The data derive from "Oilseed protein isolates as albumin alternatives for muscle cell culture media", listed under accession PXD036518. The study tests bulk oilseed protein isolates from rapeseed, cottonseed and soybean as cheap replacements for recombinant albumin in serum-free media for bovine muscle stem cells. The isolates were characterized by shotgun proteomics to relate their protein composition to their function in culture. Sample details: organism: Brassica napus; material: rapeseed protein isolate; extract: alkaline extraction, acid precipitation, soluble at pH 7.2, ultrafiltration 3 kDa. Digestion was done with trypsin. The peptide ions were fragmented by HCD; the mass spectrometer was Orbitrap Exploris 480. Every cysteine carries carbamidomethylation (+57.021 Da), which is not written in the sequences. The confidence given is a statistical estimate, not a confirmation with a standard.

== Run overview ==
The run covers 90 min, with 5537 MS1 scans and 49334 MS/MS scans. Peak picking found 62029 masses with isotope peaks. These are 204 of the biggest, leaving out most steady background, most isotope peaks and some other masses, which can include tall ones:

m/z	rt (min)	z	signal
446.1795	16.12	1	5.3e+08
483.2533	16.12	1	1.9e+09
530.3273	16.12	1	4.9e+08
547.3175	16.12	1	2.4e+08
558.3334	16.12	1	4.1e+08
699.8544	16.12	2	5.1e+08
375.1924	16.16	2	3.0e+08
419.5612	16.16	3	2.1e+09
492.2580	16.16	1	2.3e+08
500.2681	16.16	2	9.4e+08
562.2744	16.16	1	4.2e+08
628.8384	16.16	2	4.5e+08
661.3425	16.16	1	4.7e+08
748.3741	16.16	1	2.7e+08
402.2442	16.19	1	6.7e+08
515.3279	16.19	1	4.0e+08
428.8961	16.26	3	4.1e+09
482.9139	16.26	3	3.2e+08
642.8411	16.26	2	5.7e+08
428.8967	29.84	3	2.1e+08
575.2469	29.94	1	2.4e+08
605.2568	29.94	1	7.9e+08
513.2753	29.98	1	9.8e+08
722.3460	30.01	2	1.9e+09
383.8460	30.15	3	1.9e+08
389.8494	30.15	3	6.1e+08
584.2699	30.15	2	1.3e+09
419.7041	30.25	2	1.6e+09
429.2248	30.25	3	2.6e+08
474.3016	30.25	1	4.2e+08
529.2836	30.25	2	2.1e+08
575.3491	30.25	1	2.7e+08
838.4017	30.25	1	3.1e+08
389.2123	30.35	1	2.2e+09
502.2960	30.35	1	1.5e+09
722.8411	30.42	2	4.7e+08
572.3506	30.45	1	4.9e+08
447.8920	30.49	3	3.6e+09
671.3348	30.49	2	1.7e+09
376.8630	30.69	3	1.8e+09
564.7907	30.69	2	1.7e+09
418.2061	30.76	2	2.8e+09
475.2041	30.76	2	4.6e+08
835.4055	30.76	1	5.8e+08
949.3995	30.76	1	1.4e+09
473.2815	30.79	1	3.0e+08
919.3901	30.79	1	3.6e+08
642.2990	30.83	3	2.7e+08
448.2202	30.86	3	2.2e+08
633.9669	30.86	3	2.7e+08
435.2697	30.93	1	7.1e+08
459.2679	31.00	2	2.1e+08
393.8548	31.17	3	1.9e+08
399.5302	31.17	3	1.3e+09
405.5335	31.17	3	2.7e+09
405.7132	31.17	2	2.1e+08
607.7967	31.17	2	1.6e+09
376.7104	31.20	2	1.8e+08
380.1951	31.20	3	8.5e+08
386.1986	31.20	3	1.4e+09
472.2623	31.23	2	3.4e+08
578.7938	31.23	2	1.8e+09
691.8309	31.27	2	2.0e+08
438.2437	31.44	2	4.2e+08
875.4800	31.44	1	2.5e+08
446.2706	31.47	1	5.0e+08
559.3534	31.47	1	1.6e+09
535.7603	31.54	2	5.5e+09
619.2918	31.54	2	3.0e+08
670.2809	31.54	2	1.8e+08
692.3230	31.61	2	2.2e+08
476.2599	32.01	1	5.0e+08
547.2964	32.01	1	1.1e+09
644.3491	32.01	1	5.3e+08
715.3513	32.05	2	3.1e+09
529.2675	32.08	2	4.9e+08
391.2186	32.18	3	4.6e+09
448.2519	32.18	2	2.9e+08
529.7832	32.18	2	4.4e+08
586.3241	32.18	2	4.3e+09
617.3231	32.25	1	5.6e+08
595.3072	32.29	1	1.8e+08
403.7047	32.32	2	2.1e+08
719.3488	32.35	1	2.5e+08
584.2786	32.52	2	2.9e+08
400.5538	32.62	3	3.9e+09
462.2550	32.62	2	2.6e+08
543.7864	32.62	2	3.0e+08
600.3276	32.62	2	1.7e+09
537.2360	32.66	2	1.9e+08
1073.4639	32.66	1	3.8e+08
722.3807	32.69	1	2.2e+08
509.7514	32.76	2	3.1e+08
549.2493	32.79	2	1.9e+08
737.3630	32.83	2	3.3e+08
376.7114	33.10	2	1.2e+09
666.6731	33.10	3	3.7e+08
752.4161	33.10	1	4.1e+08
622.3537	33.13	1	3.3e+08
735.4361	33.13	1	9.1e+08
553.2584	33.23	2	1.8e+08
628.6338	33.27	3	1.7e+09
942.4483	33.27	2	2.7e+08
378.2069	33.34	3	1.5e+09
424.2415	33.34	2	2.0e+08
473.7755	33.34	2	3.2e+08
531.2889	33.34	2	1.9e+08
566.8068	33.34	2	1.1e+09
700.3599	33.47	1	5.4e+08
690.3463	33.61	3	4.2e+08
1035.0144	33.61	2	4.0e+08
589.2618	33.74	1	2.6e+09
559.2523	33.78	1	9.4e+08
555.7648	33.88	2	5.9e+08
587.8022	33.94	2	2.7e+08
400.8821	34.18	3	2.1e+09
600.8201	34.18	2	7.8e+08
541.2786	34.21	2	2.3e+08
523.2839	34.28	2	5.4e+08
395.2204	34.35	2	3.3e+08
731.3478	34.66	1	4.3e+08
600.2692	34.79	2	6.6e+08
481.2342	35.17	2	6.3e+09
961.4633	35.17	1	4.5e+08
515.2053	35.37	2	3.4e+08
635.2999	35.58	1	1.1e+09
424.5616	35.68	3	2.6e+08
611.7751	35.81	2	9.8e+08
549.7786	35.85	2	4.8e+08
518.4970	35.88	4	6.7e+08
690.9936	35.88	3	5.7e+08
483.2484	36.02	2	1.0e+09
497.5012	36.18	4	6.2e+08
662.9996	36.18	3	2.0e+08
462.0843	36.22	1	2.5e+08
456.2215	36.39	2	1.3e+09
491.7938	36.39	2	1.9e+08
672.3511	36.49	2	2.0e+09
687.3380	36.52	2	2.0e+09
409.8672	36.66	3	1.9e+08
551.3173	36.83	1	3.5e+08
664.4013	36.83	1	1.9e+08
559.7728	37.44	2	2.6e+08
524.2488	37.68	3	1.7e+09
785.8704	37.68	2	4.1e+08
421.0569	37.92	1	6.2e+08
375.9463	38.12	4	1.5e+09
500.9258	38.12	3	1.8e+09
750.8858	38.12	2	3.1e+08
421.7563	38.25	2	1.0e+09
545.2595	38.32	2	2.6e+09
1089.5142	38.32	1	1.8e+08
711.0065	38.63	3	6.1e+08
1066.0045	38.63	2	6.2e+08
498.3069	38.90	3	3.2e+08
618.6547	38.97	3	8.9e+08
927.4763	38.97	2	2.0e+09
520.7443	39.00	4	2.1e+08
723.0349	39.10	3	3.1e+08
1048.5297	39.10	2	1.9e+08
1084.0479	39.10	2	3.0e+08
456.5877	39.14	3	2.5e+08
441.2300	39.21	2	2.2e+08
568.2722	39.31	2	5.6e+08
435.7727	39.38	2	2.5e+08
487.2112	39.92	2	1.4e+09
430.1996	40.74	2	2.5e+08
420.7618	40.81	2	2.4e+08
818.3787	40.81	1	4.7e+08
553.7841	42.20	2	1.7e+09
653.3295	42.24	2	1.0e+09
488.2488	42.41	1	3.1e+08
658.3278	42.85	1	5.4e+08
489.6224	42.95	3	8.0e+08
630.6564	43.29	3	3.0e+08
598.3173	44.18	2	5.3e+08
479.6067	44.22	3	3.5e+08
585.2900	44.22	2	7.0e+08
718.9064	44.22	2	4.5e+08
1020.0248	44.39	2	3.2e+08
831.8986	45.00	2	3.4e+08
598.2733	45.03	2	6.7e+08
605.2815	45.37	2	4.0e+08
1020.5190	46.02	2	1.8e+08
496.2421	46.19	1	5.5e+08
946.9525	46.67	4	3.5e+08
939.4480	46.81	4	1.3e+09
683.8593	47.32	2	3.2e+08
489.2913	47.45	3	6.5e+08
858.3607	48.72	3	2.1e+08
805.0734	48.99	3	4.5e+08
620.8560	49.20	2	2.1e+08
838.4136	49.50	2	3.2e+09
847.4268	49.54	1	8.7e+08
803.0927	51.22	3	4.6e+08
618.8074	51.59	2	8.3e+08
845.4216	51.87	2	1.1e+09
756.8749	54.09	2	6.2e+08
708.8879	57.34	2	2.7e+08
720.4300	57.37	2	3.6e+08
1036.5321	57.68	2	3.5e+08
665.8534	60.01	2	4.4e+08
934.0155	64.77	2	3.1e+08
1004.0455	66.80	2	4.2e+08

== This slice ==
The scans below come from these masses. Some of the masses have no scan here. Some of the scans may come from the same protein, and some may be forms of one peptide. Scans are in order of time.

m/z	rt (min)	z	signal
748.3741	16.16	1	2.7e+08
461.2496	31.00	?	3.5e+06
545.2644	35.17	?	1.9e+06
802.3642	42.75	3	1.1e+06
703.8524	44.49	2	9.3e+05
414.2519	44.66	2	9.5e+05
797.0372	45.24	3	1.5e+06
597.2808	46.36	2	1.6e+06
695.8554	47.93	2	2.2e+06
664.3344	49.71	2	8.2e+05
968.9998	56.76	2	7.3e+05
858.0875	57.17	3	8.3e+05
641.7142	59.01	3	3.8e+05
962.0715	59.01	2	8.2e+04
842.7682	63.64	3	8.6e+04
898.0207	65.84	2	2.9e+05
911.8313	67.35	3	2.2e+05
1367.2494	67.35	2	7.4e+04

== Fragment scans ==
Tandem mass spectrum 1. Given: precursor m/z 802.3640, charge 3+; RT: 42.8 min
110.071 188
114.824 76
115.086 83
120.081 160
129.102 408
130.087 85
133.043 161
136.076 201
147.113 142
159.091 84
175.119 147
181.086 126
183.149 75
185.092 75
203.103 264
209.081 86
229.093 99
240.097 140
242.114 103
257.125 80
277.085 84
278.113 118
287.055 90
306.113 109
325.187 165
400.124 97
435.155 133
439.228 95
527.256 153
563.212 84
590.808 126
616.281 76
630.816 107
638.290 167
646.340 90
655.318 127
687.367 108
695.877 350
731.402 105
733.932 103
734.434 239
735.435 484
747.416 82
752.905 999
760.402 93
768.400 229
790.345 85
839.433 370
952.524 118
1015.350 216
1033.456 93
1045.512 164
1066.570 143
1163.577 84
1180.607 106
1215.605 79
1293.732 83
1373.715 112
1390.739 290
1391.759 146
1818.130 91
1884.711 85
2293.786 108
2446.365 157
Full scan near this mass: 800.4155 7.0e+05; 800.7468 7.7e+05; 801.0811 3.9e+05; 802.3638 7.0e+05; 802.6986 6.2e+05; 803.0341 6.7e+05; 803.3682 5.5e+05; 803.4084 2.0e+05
Leading candidate: TGM[+15.9949]EQCYEPLNNLAIQHNEK, 0.50; or TGM[+15.9949]EQCYEPLNNLALQHNEK, 0.50
The I/L forms fit the peaks equally well.
Source protein: Uncharacterized protein (HID58_028336, A0ABQ8CA25)
What each peak is (top candidate):
mz,ion
147.113,y1
527.256,y4
655.318,y5
768.400,y6
839.433,y7
952.524,y8
1066.570,y9
1180.607,y10
590.808,y10++
1390.739,y12
695.877,y12++
760.402,y13++
306.113,b3
435.155,b4
563.212,b5
1015.350,b8
129.102,y1-H2O
130.087,y1-NH3
638.290,y5-NH3
1163.577,y10-NH3
1373.715,y12-NH3
687.367,y12-NH3++
242.114,b3-CH4SO
278.113,a3
325.187,int. PLN
439.228,int. PLNN
110.071,immonium H
133.043,immonium C(cam)
136.076,immonium Y

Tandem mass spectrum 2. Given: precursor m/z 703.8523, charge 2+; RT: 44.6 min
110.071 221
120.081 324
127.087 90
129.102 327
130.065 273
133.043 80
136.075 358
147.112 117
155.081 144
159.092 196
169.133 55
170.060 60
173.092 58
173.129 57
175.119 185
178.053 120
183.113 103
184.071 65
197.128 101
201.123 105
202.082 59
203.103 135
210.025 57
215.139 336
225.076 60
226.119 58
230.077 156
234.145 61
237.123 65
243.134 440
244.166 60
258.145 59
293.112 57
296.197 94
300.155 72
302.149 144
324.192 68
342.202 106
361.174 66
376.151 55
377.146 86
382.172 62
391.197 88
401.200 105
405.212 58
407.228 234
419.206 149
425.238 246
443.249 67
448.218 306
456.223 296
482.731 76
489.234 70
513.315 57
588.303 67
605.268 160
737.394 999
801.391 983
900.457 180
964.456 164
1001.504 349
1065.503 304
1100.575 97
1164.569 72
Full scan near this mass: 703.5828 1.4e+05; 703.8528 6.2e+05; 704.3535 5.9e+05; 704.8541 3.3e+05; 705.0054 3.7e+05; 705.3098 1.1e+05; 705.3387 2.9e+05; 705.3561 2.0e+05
Leading candidate: ELVTYPVGEPM[+15.9949]R, 0.99
Source protein: Uncharacterized protein (HID58_028336, A0ABQ8CA25)
What each peak is:
mz,ion
175.119,y1
419.206,y3
605.268,y5
801.391,y7
401.200,y7++
964.456,y8
482.731,y8++
1065.503,y9
1164.569,y10
243.134,b2
342.202,b3
443.249,b4
737.394,y7-CH4SO
900.457,y8-CH4SO
1001.504,y9-CH4SO
1100.575,y10-CH4SO
324.192,b3-H2O
425.238,b4-H2O
588.303,b5-H2O
215.139,a2
136.075,immonium Y

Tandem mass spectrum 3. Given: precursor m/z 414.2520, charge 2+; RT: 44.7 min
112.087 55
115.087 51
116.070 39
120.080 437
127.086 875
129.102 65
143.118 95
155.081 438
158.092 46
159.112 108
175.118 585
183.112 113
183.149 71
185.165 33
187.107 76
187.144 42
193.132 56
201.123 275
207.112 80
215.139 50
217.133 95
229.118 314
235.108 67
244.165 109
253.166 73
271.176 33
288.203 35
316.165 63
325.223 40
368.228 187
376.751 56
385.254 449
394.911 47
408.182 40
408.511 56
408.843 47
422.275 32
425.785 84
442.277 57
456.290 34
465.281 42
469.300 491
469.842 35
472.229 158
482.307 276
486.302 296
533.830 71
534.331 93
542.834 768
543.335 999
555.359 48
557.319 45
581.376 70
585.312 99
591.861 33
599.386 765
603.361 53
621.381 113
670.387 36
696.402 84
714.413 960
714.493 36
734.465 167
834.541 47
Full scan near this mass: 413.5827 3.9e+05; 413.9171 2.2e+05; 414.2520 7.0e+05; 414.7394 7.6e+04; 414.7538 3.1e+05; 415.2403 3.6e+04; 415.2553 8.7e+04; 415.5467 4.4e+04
Leading candidate: IDLTPIR, 0.99
Source protein: Iron-sulfur cluster assembly protein (HID58_001224, A0ABQ8EJW1)
What each peak is:
mz,ion
175.118,y1
288.203,y2
385.254,y3
486.302,y4
599.386,y5
714.413,y6
229.118,b2
158.092,y1-NH3
271.176,y2-NH3
368.228,y3-NH3
581.376,y5-H2O
696.402,y6-H2O
201.123,a2
112.087,immonium R-NH3

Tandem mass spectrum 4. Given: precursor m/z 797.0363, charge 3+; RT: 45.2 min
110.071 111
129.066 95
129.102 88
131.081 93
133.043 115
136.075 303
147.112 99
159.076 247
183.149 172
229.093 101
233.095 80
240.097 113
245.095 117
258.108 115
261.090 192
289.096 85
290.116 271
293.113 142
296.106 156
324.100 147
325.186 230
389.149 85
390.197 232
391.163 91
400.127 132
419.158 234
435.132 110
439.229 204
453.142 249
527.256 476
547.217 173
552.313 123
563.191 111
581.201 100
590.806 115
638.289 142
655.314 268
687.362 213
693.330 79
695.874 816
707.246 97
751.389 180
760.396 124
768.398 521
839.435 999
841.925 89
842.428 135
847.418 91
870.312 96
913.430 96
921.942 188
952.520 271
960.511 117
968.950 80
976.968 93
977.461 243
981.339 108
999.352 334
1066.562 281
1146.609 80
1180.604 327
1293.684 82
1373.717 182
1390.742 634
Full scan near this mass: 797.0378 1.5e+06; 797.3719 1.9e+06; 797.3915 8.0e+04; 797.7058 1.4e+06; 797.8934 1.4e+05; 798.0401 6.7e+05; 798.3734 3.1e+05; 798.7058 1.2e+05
Leading candidate: TGMEQCYEPLNNLAIQHNEK, 0.50; or TGMEQCYEPLNNLALQHNEK, 0.50
The I/L forms fit the peaks equally well.
Source protein: Uncharacterized protein (HID58_028336, A0ABQ8CA25)
What each peak is (top candidate):
mz,ion
147.112,y1
390.197,y3
527.256,y4
655.314,y5
768.398,y6
839.435,y7
952.520,y8
1066.562,y9
1180.604,y10
590.806,y10++
1293.684,y11
1390.742,y12
695.874,y12++
760.396,y13++
841.925,y14++
921.942,y15++
159.076,b2
290.116,b3
419.158,b4
547.217,b5
707.246,b6
870.312,b7
999.352,b8
129.102,y1-H2O
638.289,y5-NH3
1373.717,y12-NH3
687.362,y12-NH3++
751.389,y13-H2O++
913.430,y15-NH3++
976.968,y16-H2O++
977.461,y16-NH3++
981.339,b8-H2O
131.081,a2
391.163,a4
229.093,int. NN
233.095,int. ME-CO
240.097,int. EQ-H2O
258.108,int. EQ
261.090,int. ME
289.096,int. QC
293.113,int. YE
296.106,int. CY-CO
324.100,int. CY
325.186,int. PLN
389.149,int. MEQ
435.132,int. CYE-H2O
439.229,int. PLNN
453.142,int. CYE
552.313,int. PLNNL
581.201,int. EQCY
110.071,immonium H
133.043,immonium C(cam)
136.075,immonium Y
842.428,y14++ M+1

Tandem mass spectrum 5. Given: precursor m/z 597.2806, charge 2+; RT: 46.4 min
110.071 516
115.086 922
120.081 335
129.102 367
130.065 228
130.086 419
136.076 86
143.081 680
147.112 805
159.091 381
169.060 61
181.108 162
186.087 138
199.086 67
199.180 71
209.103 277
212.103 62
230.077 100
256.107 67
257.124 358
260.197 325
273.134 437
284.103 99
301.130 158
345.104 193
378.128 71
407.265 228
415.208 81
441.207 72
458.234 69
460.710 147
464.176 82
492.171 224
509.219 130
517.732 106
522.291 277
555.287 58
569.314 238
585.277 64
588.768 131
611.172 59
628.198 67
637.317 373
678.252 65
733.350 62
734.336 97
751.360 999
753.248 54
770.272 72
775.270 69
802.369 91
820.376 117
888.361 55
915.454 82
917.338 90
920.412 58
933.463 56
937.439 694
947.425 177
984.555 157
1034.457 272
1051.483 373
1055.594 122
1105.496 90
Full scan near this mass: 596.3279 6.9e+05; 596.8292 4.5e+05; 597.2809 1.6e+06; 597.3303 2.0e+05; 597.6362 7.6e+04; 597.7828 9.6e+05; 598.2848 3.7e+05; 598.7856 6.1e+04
Leading candidate: AANWNDDFIK, 0.99
Source protein: Uncharacterized protein (HID58_028336, A0ABQ8CA25)
What each peak is:
mz,ion
147.112,y1
260.197,y2
407.265,y3
522.291,y4
637.317,y5
751.360,y6
937.439,y7
1051.483,y8
143.081,b2
257.124,b3
129.102,y1-H2O
130.086,y1-NH3
733.350,y6-H2O
734.336,y6-NH3
920.412,y7-NH3
460.710,y7-NH3++
1034.457,y8-NH3
517.732,y8-NH3++
1105.496,y9-NH3
770.272,b7-NH3
917.338,b8-NH3
115.086,a2
588.768,parent-NH3++
186.087,int. AN
230.077,int. ND
273.134,int. NW-CO
301.130,int. NW
345.104,int. NDD
378.128,int. DDF
492.171,int. NDDF
120.081,immonium F
159.091,immonium W

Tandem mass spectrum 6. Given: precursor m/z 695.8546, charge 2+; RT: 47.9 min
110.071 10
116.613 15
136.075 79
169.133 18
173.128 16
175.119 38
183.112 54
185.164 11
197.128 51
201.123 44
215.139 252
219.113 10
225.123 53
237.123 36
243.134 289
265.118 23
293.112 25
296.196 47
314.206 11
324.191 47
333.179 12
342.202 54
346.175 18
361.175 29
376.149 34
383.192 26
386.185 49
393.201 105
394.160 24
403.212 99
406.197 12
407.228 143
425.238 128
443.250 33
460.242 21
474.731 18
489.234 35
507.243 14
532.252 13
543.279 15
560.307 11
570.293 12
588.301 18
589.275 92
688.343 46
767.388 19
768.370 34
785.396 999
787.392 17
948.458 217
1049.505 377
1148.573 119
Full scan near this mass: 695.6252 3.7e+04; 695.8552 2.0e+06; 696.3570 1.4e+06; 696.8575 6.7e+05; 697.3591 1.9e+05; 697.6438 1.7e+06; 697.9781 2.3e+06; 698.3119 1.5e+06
Against scan 2, the neutral mass is about 16.00 Da lighter. Recurring here: that scan's b2, b3, b4 and y1. Moved by the same mass, divided by the ion's charge: that scan's y3 to 403.212, y5 to 589.275, y7 to 785.396, y7++ to 393.201, y8 to 948.458.
Leading candidate: ELVTYPVGEPMR, 0.99
Source protein: Uncharacterized protein (HID58_028336, A0ABQ8CA25)
What each peak is:
mz,ion
175.119,y1
403.212,y3
532.252,y4
589.275,y5
688.343,y6
785.396,y7
393.201,y7++
948.458,y8
474.731,y8++
1049.505,y9
1148.573,y10
243.134,b2
342.202,b3
443.250,b4
386.185,y3-NH3
767.388,y7-H2O
768.370,y7-NH3
225.123,b2-H2O
324.191,b3-H2O
425.238,b4-H2O
588.301,b5-H2O
215.139,a2
314.206,a3
169.133,int. PV-CO
173.128,int. VT-CO
183.112,int. VT-H2O
197.128,int. PV
201.123,int. VT
237.123,int. TY-CO
265.118,int. TY
383.192,int. PVGE
136.075,immonium Y

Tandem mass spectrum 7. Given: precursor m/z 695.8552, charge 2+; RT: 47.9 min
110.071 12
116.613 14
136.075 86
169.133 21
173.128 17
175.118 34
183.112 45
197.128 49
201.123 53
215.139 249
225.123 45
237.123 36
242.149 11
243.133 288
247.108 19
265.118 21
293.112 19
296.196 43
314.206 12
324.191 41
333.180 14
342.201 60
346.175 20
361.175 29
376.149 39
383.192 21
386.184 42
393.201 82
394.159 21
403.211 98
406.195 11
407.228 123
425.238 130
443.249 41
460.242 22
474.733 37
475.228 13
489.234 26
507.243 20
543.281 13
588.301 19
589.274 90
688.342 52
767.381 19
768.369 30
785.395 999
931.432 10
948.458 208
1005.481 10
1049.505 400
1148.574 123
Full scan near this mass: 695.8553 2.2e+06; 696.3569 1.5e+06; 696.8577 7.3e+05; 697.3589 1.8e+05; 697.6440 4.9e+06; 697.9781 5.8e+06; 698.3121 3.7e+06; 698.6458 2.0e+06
The same precursor as scan 6 and at about the same time. The peaks in common include scan 6's y5, y6, y7, y7++, y8, y8++, y9 and y10.
Leading candidate: ELVTYPVGEPMR, 0.99
Source protein: Uncharacterized protein (HID58_028336, A0ABQ8CA25)
What each peak is:
mz,ion
175.118,y1
403.211,y3
589.274,y5
688.342,y6
785.395,y7
393.201,y7++
948.458,y8
474.733,y8++
1049.505,y9
1148.574,y10
243.133,b2
342.201,b3
443.249,b4
386.184,y3-NH3
767.381,y7-H2O
768.369,y7-NH3
931.432,y8-NH3
225.123,b2-H2O
324.191,b3-H2O
425.238,b4-H2O
588.301,b5-H2O
215.139,a2
314.206,a3
169.133,int. PV-CO
173.128,int. VT-CO
183.112,int. VT-H2O
197.128,int. PV
201.123,int. VT
237.123,int. TY-CO
247.108,int. TY-H2O
265.118,int. TY
383.192,int. PVGE
136.075,immonium Y

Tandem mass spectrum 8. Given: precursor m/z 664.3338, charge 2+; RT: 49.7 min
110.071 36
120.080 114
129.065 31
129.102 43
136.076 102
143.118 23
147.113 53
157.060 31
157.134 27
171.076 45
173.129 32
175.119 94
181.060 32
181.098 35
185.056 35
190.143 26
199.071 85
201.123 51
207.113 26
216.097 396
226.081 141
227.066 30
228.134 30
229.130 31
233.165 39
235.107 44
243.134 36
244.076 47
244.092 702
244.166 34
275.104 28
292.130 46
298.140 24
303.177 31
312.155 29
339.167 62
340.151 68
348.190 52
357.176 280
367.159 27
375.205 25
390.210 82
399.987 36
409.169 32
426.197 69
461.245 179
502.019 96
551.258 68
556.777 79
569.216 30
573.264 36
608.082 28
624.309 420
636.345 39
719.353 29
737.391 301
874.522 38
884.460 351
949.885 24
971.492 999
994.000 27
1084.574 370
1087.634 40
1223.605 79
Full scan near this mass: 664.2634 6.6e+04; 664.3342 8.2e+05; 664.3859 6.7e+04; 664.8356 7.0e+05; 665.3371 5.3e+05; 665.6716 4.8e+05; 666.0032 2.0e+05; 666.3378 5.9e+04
Leading candidate: NEISFLYASGAR, 0.99
Source protein: Uncharacterized protein (HID58_028336, A0ABQ8CA25)
What each peak is:
mz,ion
175.119,y1
303.177,y3
390.210,y4
461.245,y5
624.309,y6
737.391,y7
884.460,y8
971.492,y9
1084.574,y10
244.092,b2
357.176,b3
229.130,y2-NH3
226.081,b2-H2O
227.066,b2-NH3
339.167,b3-H2O
340.151,b3-NH3
426.197,b4-H2O
573.264,b5-H2O
216.097,a2
129.065,int. GA
173.129,int. IS-CO
201.123,int. IS
207.113,int. SF-CO
235.107,int. SF
243.134,int. EI
348.190,int. ISF
120.080,immonium F
136.076,immonium Y

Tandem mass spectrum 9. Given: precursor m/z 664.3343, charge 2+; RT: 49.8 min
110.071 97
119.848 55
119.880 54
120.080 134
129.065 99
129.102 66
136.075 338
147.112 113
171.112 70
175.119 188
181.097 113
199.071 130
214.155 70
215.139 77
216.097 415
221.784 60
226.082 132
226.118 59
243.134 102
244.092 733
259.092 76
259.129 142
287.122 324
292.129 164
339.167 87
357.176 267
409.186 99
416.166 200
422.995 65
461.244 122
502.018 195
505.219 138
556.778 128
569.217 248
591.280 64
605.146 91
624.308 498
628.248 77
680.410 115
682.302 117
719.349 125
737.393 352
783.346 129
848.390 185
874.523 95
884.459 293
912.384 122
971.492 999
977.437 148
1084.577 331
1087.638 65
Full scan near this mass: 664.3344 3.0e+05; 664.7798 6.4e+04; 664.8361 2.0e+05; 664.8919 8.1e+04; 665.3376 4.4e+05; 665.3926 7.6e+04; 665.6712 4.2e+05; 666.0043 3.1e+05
Same precursor as scan 8 and at about the same time. Recurring here: that scan's b3, y1, y5, y6, y7, y8, y9 and y10.
Leading candidate: NEISFLYASGAR, 0.99
Source protein: Uncharacterized protein (HID58_028336, A0ABQ8CA25)
What each peak is:
mz,ion
175.119,y1
461.244,y5
624.308,y6
737.393,y7
884.459,y8
971.492,y9
1084.577,y10
244.092,b2
357.176,b3
591.280,b5
226.082,b2-H2O
339.167,b3-H2O
216.097,a2
129.065,int. GA
215.139,int. EI-CO
243.134,int. EI
120.080,immonium F
136.075,immonium Y

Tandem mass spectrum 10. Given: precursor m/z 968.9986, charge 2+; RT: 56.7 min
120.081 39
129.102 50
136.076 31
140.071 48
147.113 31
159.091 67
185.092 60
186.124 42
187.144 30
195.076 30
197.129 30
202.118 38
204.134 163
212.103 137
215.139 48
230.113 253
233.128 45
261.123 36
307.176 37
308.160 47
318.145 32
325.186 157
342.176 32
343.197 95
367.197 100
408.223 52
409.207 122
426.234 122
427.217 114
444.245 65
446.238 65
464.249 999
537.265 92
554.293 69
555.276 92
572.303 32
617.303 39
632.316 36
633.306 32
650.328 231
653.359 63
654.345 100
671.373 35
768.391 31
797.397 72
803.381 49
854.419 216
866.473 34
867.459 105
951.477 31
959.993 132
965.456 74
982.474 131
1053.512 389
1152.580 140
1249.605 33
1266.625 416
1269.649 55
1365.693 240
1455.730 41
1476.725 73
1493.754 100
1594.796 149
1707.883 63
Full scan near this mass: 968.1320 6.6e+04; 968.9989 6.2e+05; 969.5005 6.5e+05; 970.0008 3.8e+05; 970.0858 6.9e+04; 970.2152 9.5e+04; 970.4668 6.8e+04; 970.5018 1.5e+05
Leading candidate: QTLTQVNVAQGFWPYGK, 0.99
Source protein: Uncharacterized protein (HID58_028336, A0ABQ8CA25)
What each peak is:
mz,ion
147.113,y1
204.134,y2
367.197,y3
464.249,y4
650.328,y5
797.397,y6
854.419,y7
982.474,y8
1053.512,y9
1152.580,y10
1266.625,y11
1365.693,y12
1493.754,y13
1594.796,y14
1707.883,y15
230.113,b2
343.197,b3
444.245,b4
572.303,b5
671.373,b6
129.102,y1-H2O
186.124,y2-H2O
446.238,y4-H2O
633.306,y5-NH3
965.456,y8-NH3
1249.605,y11-NH3
1476.725,y13-NH3
212.103,b2-H2O
325.186,b3-H2O
426.234,b4-H2O
427.217,b4-NH3
554.293,b5-H2O
555.276,b5-NH3
653.359,b6-H2O
654.345,b6-NH3
768.391,b7-NH3
866.473,b8-H2O
867.459,b8-NH3
1269.649,b12-H2O
1455.730,b13-H2O
202.118,a2
959.993,parent-H2O++
187.144,int. TL-CO
197.129,int. TL-H2O
215.139,int. TL
233.128,int. PY-CO
261.123,int. PY
318.145,int. PYG
342.176,int. QVN
120.081,immonium F
136.076,immonium Y
159.091,immonium W

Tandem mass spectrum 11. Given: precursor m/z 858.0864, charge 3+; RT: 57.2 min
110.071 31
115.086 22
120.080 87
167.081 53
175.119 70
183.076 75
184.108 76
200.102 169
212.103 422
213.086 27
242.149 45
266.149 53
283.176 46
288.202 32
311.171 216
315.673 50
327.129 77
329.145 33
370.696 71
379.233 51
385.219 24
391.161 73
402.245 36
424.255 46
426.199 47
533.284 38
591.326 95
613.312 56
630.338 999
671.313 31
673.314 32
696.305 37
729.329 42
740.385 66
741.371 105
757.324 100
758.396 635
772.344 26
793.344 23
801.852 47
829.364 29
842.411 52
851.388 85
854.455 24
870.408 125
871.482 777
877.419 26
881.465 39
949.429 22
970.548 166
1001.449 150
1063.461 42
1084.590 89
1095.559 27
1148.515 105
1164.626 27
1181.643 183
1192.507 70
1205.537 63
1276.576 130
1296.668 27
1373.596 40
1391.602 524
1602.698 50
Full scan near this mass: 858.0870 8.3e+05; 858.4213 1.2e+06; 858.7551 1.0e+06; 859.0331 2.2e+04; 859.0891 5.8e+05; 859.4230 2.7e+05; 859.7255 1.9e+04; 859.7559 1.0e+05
Leading candidate: AQESFGHLMFGADPNVIQPMNIR, 0.99
Source protein: Uncharacterized protein (HID58_028336, A0ABQ8CA25)
What each peak is:
mz,ion
175.119,y1
288.202,y2
402.245,y3
533.284,y4
630.338,y5
315.673,y5++
758.396,y6
871.482,y7
970.548,y8
1084.590,y9
1181.643,y10
591.326,y10++
1296.668,y11
200.102,b2
329.145,b3
757.324,b7
870.408,b8
1001.449,b9
1148.515,b10
1205.537,b11
1276.576,b12
1391.602,b13
696.305,b13++
1602.698,b15
801.852,b15++
851.388,b16++
385.219,y3-NH3
613.312,y5-NH3
741.371,y6-NH3
854.455,y7-NH3
1164.626,y10-NH3
183.076,b2-NH3
1373.596,b13-H2O
793.344,b15-NH3++
729.329,a7
842.411,a8
184.108,int. PN-CO
212.103,int. PN
213.086,int. DP
242.149,int. IQ
311.171,int. PNV
327.129,int. DPN
391.161,int. FGAD
424.255,int. PNVI
426.199,int. DPNV
110.071,immonium H
120.080,immonium F

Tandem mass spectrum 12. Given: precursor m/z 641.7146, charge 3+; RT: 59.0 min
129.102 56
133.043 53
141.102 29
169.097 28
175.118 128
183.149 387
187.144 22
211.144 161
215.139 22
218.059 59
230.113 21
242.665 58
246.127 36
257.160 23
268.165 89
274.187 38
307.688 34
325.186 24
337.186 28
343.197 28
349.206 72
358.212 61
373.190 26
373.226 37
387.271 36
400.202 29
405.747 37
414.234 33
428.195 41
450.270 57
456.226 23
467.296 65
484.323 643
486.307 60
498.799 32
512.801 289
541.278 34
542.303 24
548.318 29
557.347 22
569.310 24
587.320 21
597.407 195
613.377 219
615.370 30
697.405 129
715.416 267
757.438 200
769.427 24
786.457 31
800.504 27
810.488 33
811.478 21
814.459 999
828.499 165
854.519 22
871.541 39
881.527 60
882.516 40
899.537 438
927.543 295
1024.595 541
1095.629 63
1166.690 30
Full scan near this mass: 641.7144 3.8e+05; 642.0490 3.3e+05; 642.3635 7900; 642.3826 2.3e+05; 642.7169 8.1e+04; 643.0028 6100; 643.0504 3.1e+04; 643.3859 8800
Leading candidate: KLMIQTLAPLGCLPIVR, 0.99
Source protein: Uncharacterized protein (HID58_028336, A0ABQ8CA25)
What each peak is:
mz,ion
175.118,y1
274.187,y2
387.271,y3
484.323,y4
242.665,y4++
597.407,y5
757.438,y6
814.459,y7
927.543,y8
1024.595,y9
512.801,y9++
1095.629,y10
548.318,y10++
373.226,b3
486.307,b4
307.688,b5++
715.416,b6
358.212,b6++
828.499,b7
899.537,b8
450.270,b8++
498.799,b9++
1166.690,b11
257.160,y2-NH3
467.296,y4-NH3
697.405,b6-H2O
349.206,b6-H2O++
810.488,b7-H2O
811.478,b7-NH3
405.747,b7-H2O++
881.527,b8-H2O
882.516,b8-NH3
800.504,a7
871.541,a8
141.102,int. AP-CO
169.097,int. AP
183.149,int. PL-CO
187.144,int. TL-CO
211.144,int. PL
215.139,int. TL
218.059,int. GC
230.113,int. QT
268.165,int. PLG
325.186,int. IQT-H2O
343.197,int. IQT
373.190,int. MIQ
414.234,int. QTLA
428.195,int. PLGC
541.278,int. PLGCL
133.043,immonium C(cam)

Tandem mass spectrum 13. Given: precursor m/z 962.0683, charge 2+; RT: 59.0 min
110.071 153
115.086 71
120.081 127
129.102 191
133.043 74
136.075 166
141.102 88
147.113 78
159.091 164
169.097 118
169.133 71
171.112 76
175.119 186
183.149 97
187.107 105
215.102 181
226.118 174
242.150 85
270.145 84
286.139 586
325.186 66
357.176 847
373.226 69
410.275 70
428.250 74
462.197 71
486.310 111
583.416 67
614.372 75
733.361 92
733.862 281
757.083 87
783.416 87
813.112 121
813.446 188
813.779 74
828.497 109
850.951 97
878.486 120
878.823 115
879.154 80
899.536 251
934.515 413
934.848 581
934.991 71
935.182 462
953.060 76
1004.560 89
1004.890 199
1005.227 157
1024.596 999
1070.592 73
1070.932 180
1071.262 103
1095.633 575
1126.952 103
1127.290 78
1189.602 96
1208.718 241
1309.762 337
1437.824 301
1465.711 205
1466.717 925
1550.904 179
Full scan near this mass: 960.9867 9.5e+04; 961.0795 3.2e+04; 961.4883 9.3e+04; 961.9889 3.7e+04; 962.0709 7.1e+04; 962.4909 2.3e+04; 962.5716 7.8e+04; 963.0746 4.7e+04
Same neutral mass as scan 12, in a different charge state and at about the same time. The peaks in common include scan 12's b3, b4, b7, b8, y1, y9 and y10.
Leading candidate: KLMIQTLAPLGCLPIVR, 0.90
Source protein: Uncharacterized protein (HID58_028336, A0ABQ8CA25)
What each peak is:
mz,ion
175.119,y1
1024.596,y9
1095.633,y10
1208.718,y11
1309.762,y12
1437.824,y13
1550.904,y14
373.226,b3
486.310,b4
614.372,b5
828.497,b7
899.536,b8
953.060,parent-H2O++
133.043,immonium C(cam)

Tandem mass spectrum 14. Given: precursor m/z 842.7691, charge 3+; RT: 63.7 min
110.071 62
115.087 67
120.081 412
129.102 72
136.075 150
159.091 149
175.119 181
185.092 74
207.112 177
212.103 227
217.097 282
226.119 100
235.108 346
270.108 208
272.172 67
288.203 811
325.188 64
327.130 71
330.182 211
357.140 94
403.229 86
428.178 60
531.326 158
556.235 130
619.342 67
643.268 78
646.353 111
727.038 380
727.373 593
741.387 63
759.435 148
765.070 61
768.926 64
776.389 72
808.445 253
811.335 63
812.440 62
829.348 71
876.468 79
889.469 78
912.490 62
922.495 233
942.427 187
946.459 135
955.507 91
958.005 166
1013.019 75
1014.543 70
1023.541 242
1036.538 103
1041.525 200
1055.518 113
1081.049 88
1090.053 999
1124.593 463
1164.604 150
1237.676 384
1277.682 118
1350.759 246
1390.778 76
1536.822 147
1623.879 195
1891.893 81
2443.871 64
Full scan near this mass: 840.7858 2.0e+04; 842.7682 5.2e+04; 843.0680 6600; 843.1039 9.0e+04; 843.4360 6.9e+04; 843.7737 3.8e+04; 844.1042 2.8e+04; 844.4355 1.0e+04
Leading candidate: FSLPGDSAQSWLLTTYLDKDIR, 0.70; or FSLPGDSAQSWLLTTYLDKDLR, 0.30
The I/L forms fit the peaks equally well.
Source protein: Iron-sulfur cluster assembly protein (HID58_001224, A0ABQ8EJW1)
What each peak is (top candidate):
mz,ion
175.119,y1
288.203,y2
403.229,y3
531.326,y4
646.353,y5
759.435,y6
922.495,y7
1023.541,y8
1124.593,y9
1237.676,y10
619.342,y10++
1350.759,y11
768.926,y12++
1623.879,y13
812.440,y13++
876.468,y14++
955.507,y16++
1013.019,y17++
1041.525,y18++
1090.053,y19++
727.038,y19+++
235.108,b2
1081.049,y19-H2O++
217.097,b2-H2O
330.182,b3-H2O
207.112,a2
270.108,int. PGD
357.140,int. PGDS
428.178,int. PGDSA
556.235,int. PGDSAQ
120.081,immonium F
136.075,immonium Y
159.091,immonium W
727.373,y19+++ M+1

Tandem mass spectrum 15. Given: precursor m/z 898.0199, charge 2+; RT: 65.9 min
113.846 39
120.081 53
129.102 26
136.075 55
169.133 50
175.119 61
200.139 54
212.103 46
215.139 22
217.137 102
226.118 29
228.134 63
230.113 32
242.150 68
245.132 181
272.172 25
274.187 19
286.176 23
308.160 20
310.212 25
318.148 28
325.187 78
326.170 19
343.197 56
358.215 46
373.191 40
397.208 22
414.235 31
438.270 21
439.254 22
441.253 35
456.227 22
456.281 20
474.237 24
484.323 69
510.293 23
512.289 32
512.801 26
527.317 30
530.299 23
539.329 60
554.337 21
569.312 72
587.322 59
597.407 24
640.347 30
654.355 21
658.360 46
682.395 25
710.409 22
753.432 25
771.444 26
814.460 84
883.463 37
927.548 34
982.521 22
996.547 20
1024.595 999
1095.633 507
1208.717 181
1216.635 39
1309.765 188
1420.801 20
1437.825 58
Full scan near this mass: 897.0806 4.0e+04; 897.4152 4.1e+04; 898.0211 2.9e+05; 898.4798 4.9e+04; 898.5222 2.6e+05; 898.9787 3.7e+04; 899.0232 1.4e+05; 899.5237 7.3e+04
Compared with scan 12, this peptide measures about 128.10 Da lighter. Shared peaks include scan 12's y2, y4, y5, y7, y8, y9, y9++ and y10. Shifted by that mass: that scan's b3 to 245.132 (b2 here), b4 to 358.215 (b3 here), b6 to 587.322 (b5 here), b8 to 771.444 (b7 here).
Leading candidate: LMIQTLAPLGCLPIVR, 0.99
Source protein: Uncharacterized protein (HID58_028336, A0ABQ8CA25)
What each peak is:
mz,ion
175.119,y1
274.187,y2
484.323,y4
597.407,y5
814.460,y7
927.548,y8
1024.595,y9
512.801,y9++
1095.633,y10
1208.717,y11
1309.765,y12
1437.825,y13
245.132,b2
358.215,b3
587.322,b5
771.444,b7
1420.801,y13-NH3
710.409,y13-H2O++
569.312,b5-H2O
682.395,b6-H2O
753.432,b7-H2O
217.137,a2
212.103,int. QT-H2O
215.139,int. TL
230.113,int. QT
242.150,int. IQ
286.176,int. TLA
310.212,int. PIV
325.187,int. IQT-H2O
343.197,int. IQT
373.191,int. MIQ
414.235,int. QTLA
456.281,int. IQTL
474.237,int. MIQT

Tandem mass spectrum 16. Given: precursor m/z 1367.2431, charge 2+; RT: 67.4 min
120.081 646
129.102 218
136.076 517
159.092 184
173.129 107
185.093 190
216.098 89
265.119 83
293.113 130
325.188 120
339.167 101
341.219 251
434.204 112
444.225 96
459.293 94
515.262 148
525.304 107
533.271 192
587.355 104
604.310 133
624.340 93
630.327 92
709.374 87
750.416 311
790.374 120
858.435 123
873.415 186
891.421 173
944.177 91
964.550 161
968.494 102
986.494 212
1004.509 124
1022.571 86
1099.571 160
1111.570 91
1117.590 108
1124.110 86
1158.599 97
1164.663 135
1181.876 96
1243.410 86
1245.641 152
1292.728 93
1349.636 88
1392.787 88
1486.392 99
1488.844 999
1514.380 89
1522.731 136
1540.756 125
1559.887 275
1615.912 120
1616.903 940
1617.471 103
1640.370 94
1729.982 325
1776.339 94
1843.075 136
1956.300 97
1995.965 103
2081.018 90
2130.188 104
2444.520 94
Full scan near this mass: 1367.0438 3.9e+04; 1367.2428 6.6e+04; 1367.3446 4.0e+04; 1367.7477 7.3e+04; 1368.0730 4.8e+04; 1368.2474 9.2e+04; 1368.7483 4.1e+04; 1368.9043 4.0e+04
Leading candidate: GASFAVADATLLGAPVQSLTLYQQIAK, 0.99
Source protein: a variant or close relative of Uncharacterized protein (HID58_028336, A0ABQ8CA25)
What each peak is:
mz,ion
459.293,y4
587.355,y5
750.416,y6
964.550,y8
1164.663,y10
1292.728,y11
1488.844,y13
1559.887,y14
1616.903,y15
1729.982,y16
1843.075,y17
2130.188,y20
216.098,b3
434.204,b5
533.271,b6
604.310,b7
790.374,b9
891.421,b10
1004.509,b11
1117.590,b12
1245.641,b14
129.102,y1-H2O
515.262,b6-H2O
873.415,b10-H2O
986.494,b11-H2O
1099.571,b12-H2O
325.188,int. PVQ
525.304,int. PVQSL
120.081,immonium F
136.076,immonium Y

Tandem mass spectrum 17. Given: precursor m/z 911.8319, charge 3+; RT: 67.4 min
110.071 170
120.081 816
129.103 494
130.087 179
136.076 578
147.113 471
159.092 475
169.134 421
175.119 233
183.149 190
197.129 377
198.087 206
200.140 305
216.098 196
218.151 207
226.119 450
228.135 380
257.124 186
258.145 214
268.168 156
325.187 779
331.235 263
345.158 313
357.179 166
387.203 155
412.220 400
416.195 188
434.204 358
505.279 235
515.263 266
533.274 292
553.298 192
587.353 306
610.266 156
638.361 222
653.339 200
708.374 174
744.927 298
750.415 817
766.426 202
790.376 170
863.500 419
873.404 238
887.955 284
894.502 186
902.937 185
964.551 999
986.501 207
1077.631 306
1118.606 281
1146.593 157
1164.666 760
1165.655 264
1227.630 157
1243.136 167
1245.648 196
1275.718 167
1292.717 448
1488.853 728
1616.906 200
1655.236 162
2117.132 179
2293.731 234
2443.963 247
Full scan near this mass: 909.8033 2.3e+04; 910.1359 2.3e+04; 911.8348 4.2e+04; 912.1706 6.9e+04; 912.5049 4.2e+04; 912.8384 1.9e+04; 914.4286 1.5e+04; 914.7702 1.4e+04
The same neutral mass as scan 16, at another charge and at about the same time. Shared peaks include scan 16's b14, y5, y6, y8, y10, y11, y13 and y15.
Leading candidate: GASFAVADATLLGAPVQSLTLYQQIAK, 0.99
Source protein: a variant or close relative of Uncharacterized protein (HID58_028336, A0ABQ8CA25)
What each peak is:
mz,ion
147.113,y1
218.151,y2
331.235,y3
587.353,y5
750.415,y6
863.500,y7
964.551,y8
1077.631,y9
1164.666,y10
1292.717,y11
1488.853,y13
744.927,y13++
1616.906,y15
216.098,b3
434.204,b5
533.274,b6
790.376,b9
1245.648,b14
129.103,y1-H2O
130.087,y1-NH3
200.140,y2-H2O
198.087,b3-H2O
345.158,b4-H2O
416.195,b5-H2O
515.263,b6-H2O
986.501,b11-H2O
1227.630,b14-H2O
505.279,a6
169.134,int. PV-CO
197.129,int. PV
226.119,int. GAP
228.135,int. VQ
257.124,int. QQ
268.168,int. APV
325.187,int. PVQ
357.179,int. AVAD
412.220,int. PVQS
120.081,immonium F
136.076,immonium Y

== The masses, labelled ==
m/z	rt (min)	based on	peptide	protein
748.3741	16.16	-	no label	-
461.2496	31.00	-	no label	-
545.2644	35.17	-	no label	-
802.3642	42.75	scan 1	TGM[+15.9949]EQCYEPLNNLAIQHNEK (I or L uncertain)	Uncharacterized protein (A0ABQ8CA25)
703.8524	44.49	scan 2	ELVTYPVGEPM[+15.9949]R	Uncharacterized protein (A0ABQ8CA25)
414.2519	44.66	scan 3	IDLTPIR	Iron-sulfur cluster assembly protein (A0ABQ8EJW1)
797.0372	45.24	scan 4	TGMEQCYEPLNNLAIQHNEK (I or L uncertain)	Uncharacterized protein (A0ABQ8CA25)
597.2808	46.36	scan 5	AANWNDDFIK	Uncharacterized protein (A0ABQ8CA25)
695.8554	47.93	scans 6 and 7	ELVTYPVGEPMR	Uncharacterized protein (A0ABQ8CA25)
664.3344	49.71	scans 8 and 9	NEISFLYASGAR	Uncharacterized protein (A0ABQ8CA25)
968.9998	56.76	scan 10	QTLTQVNVAQGFWPYGK	Uncharacterized protein (A0ABQ8CA25)
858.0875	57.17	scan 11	AQESFGHLMFGADPNVIQPMNIR	Uncharacterized protein (A0ABQ8CA25)
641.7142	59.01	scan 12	KLMIQTLAPLGCLPIVR	Uncharacterized protein (A0ABQ8CA25)
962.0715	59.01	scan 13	KLMIQTLAPLGCLPIVR	Uncharacterized protein (A0ABQ8CA25)
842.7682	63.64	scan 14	FSLPGDSAQSWLLTTYLDKDIR (I or L uncertain)	Iron-sulfur cluster assembly protein (A0ABQ8EJW1)
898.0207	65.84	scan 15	LMIQTLAPLGCLPIVR	Uncharacterized protein (A0ABQ8CA25)
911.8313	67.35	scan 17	GASFAVADATLLGAPVQSLTLYQQIAK	a variant or close relative of Uncharacterized protein (A0ABQ8CA25)
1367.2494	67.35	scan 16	GASFAVADATLLGAPVQSLTLYQQIAK	a variant or close relative of Uncharacterized protein (A0ABQ8CA25)

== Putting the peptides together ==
- Scans 1, 2, 4, 5, 6, 7, 8, 9, 10, 11, 12, 13, 15, 16 and 17: 9 peptides of Uncharacterized protein (HID58_028336, A0ABQ8CA25) or of its close relatives.
- Scans 3 and 14: 2 peptides of Iron-sulfur cluster assembly protein (HID58_001224, A0ABQ8EJW1). These scans cover residues 437-443 and 468-489 of its 649 residues.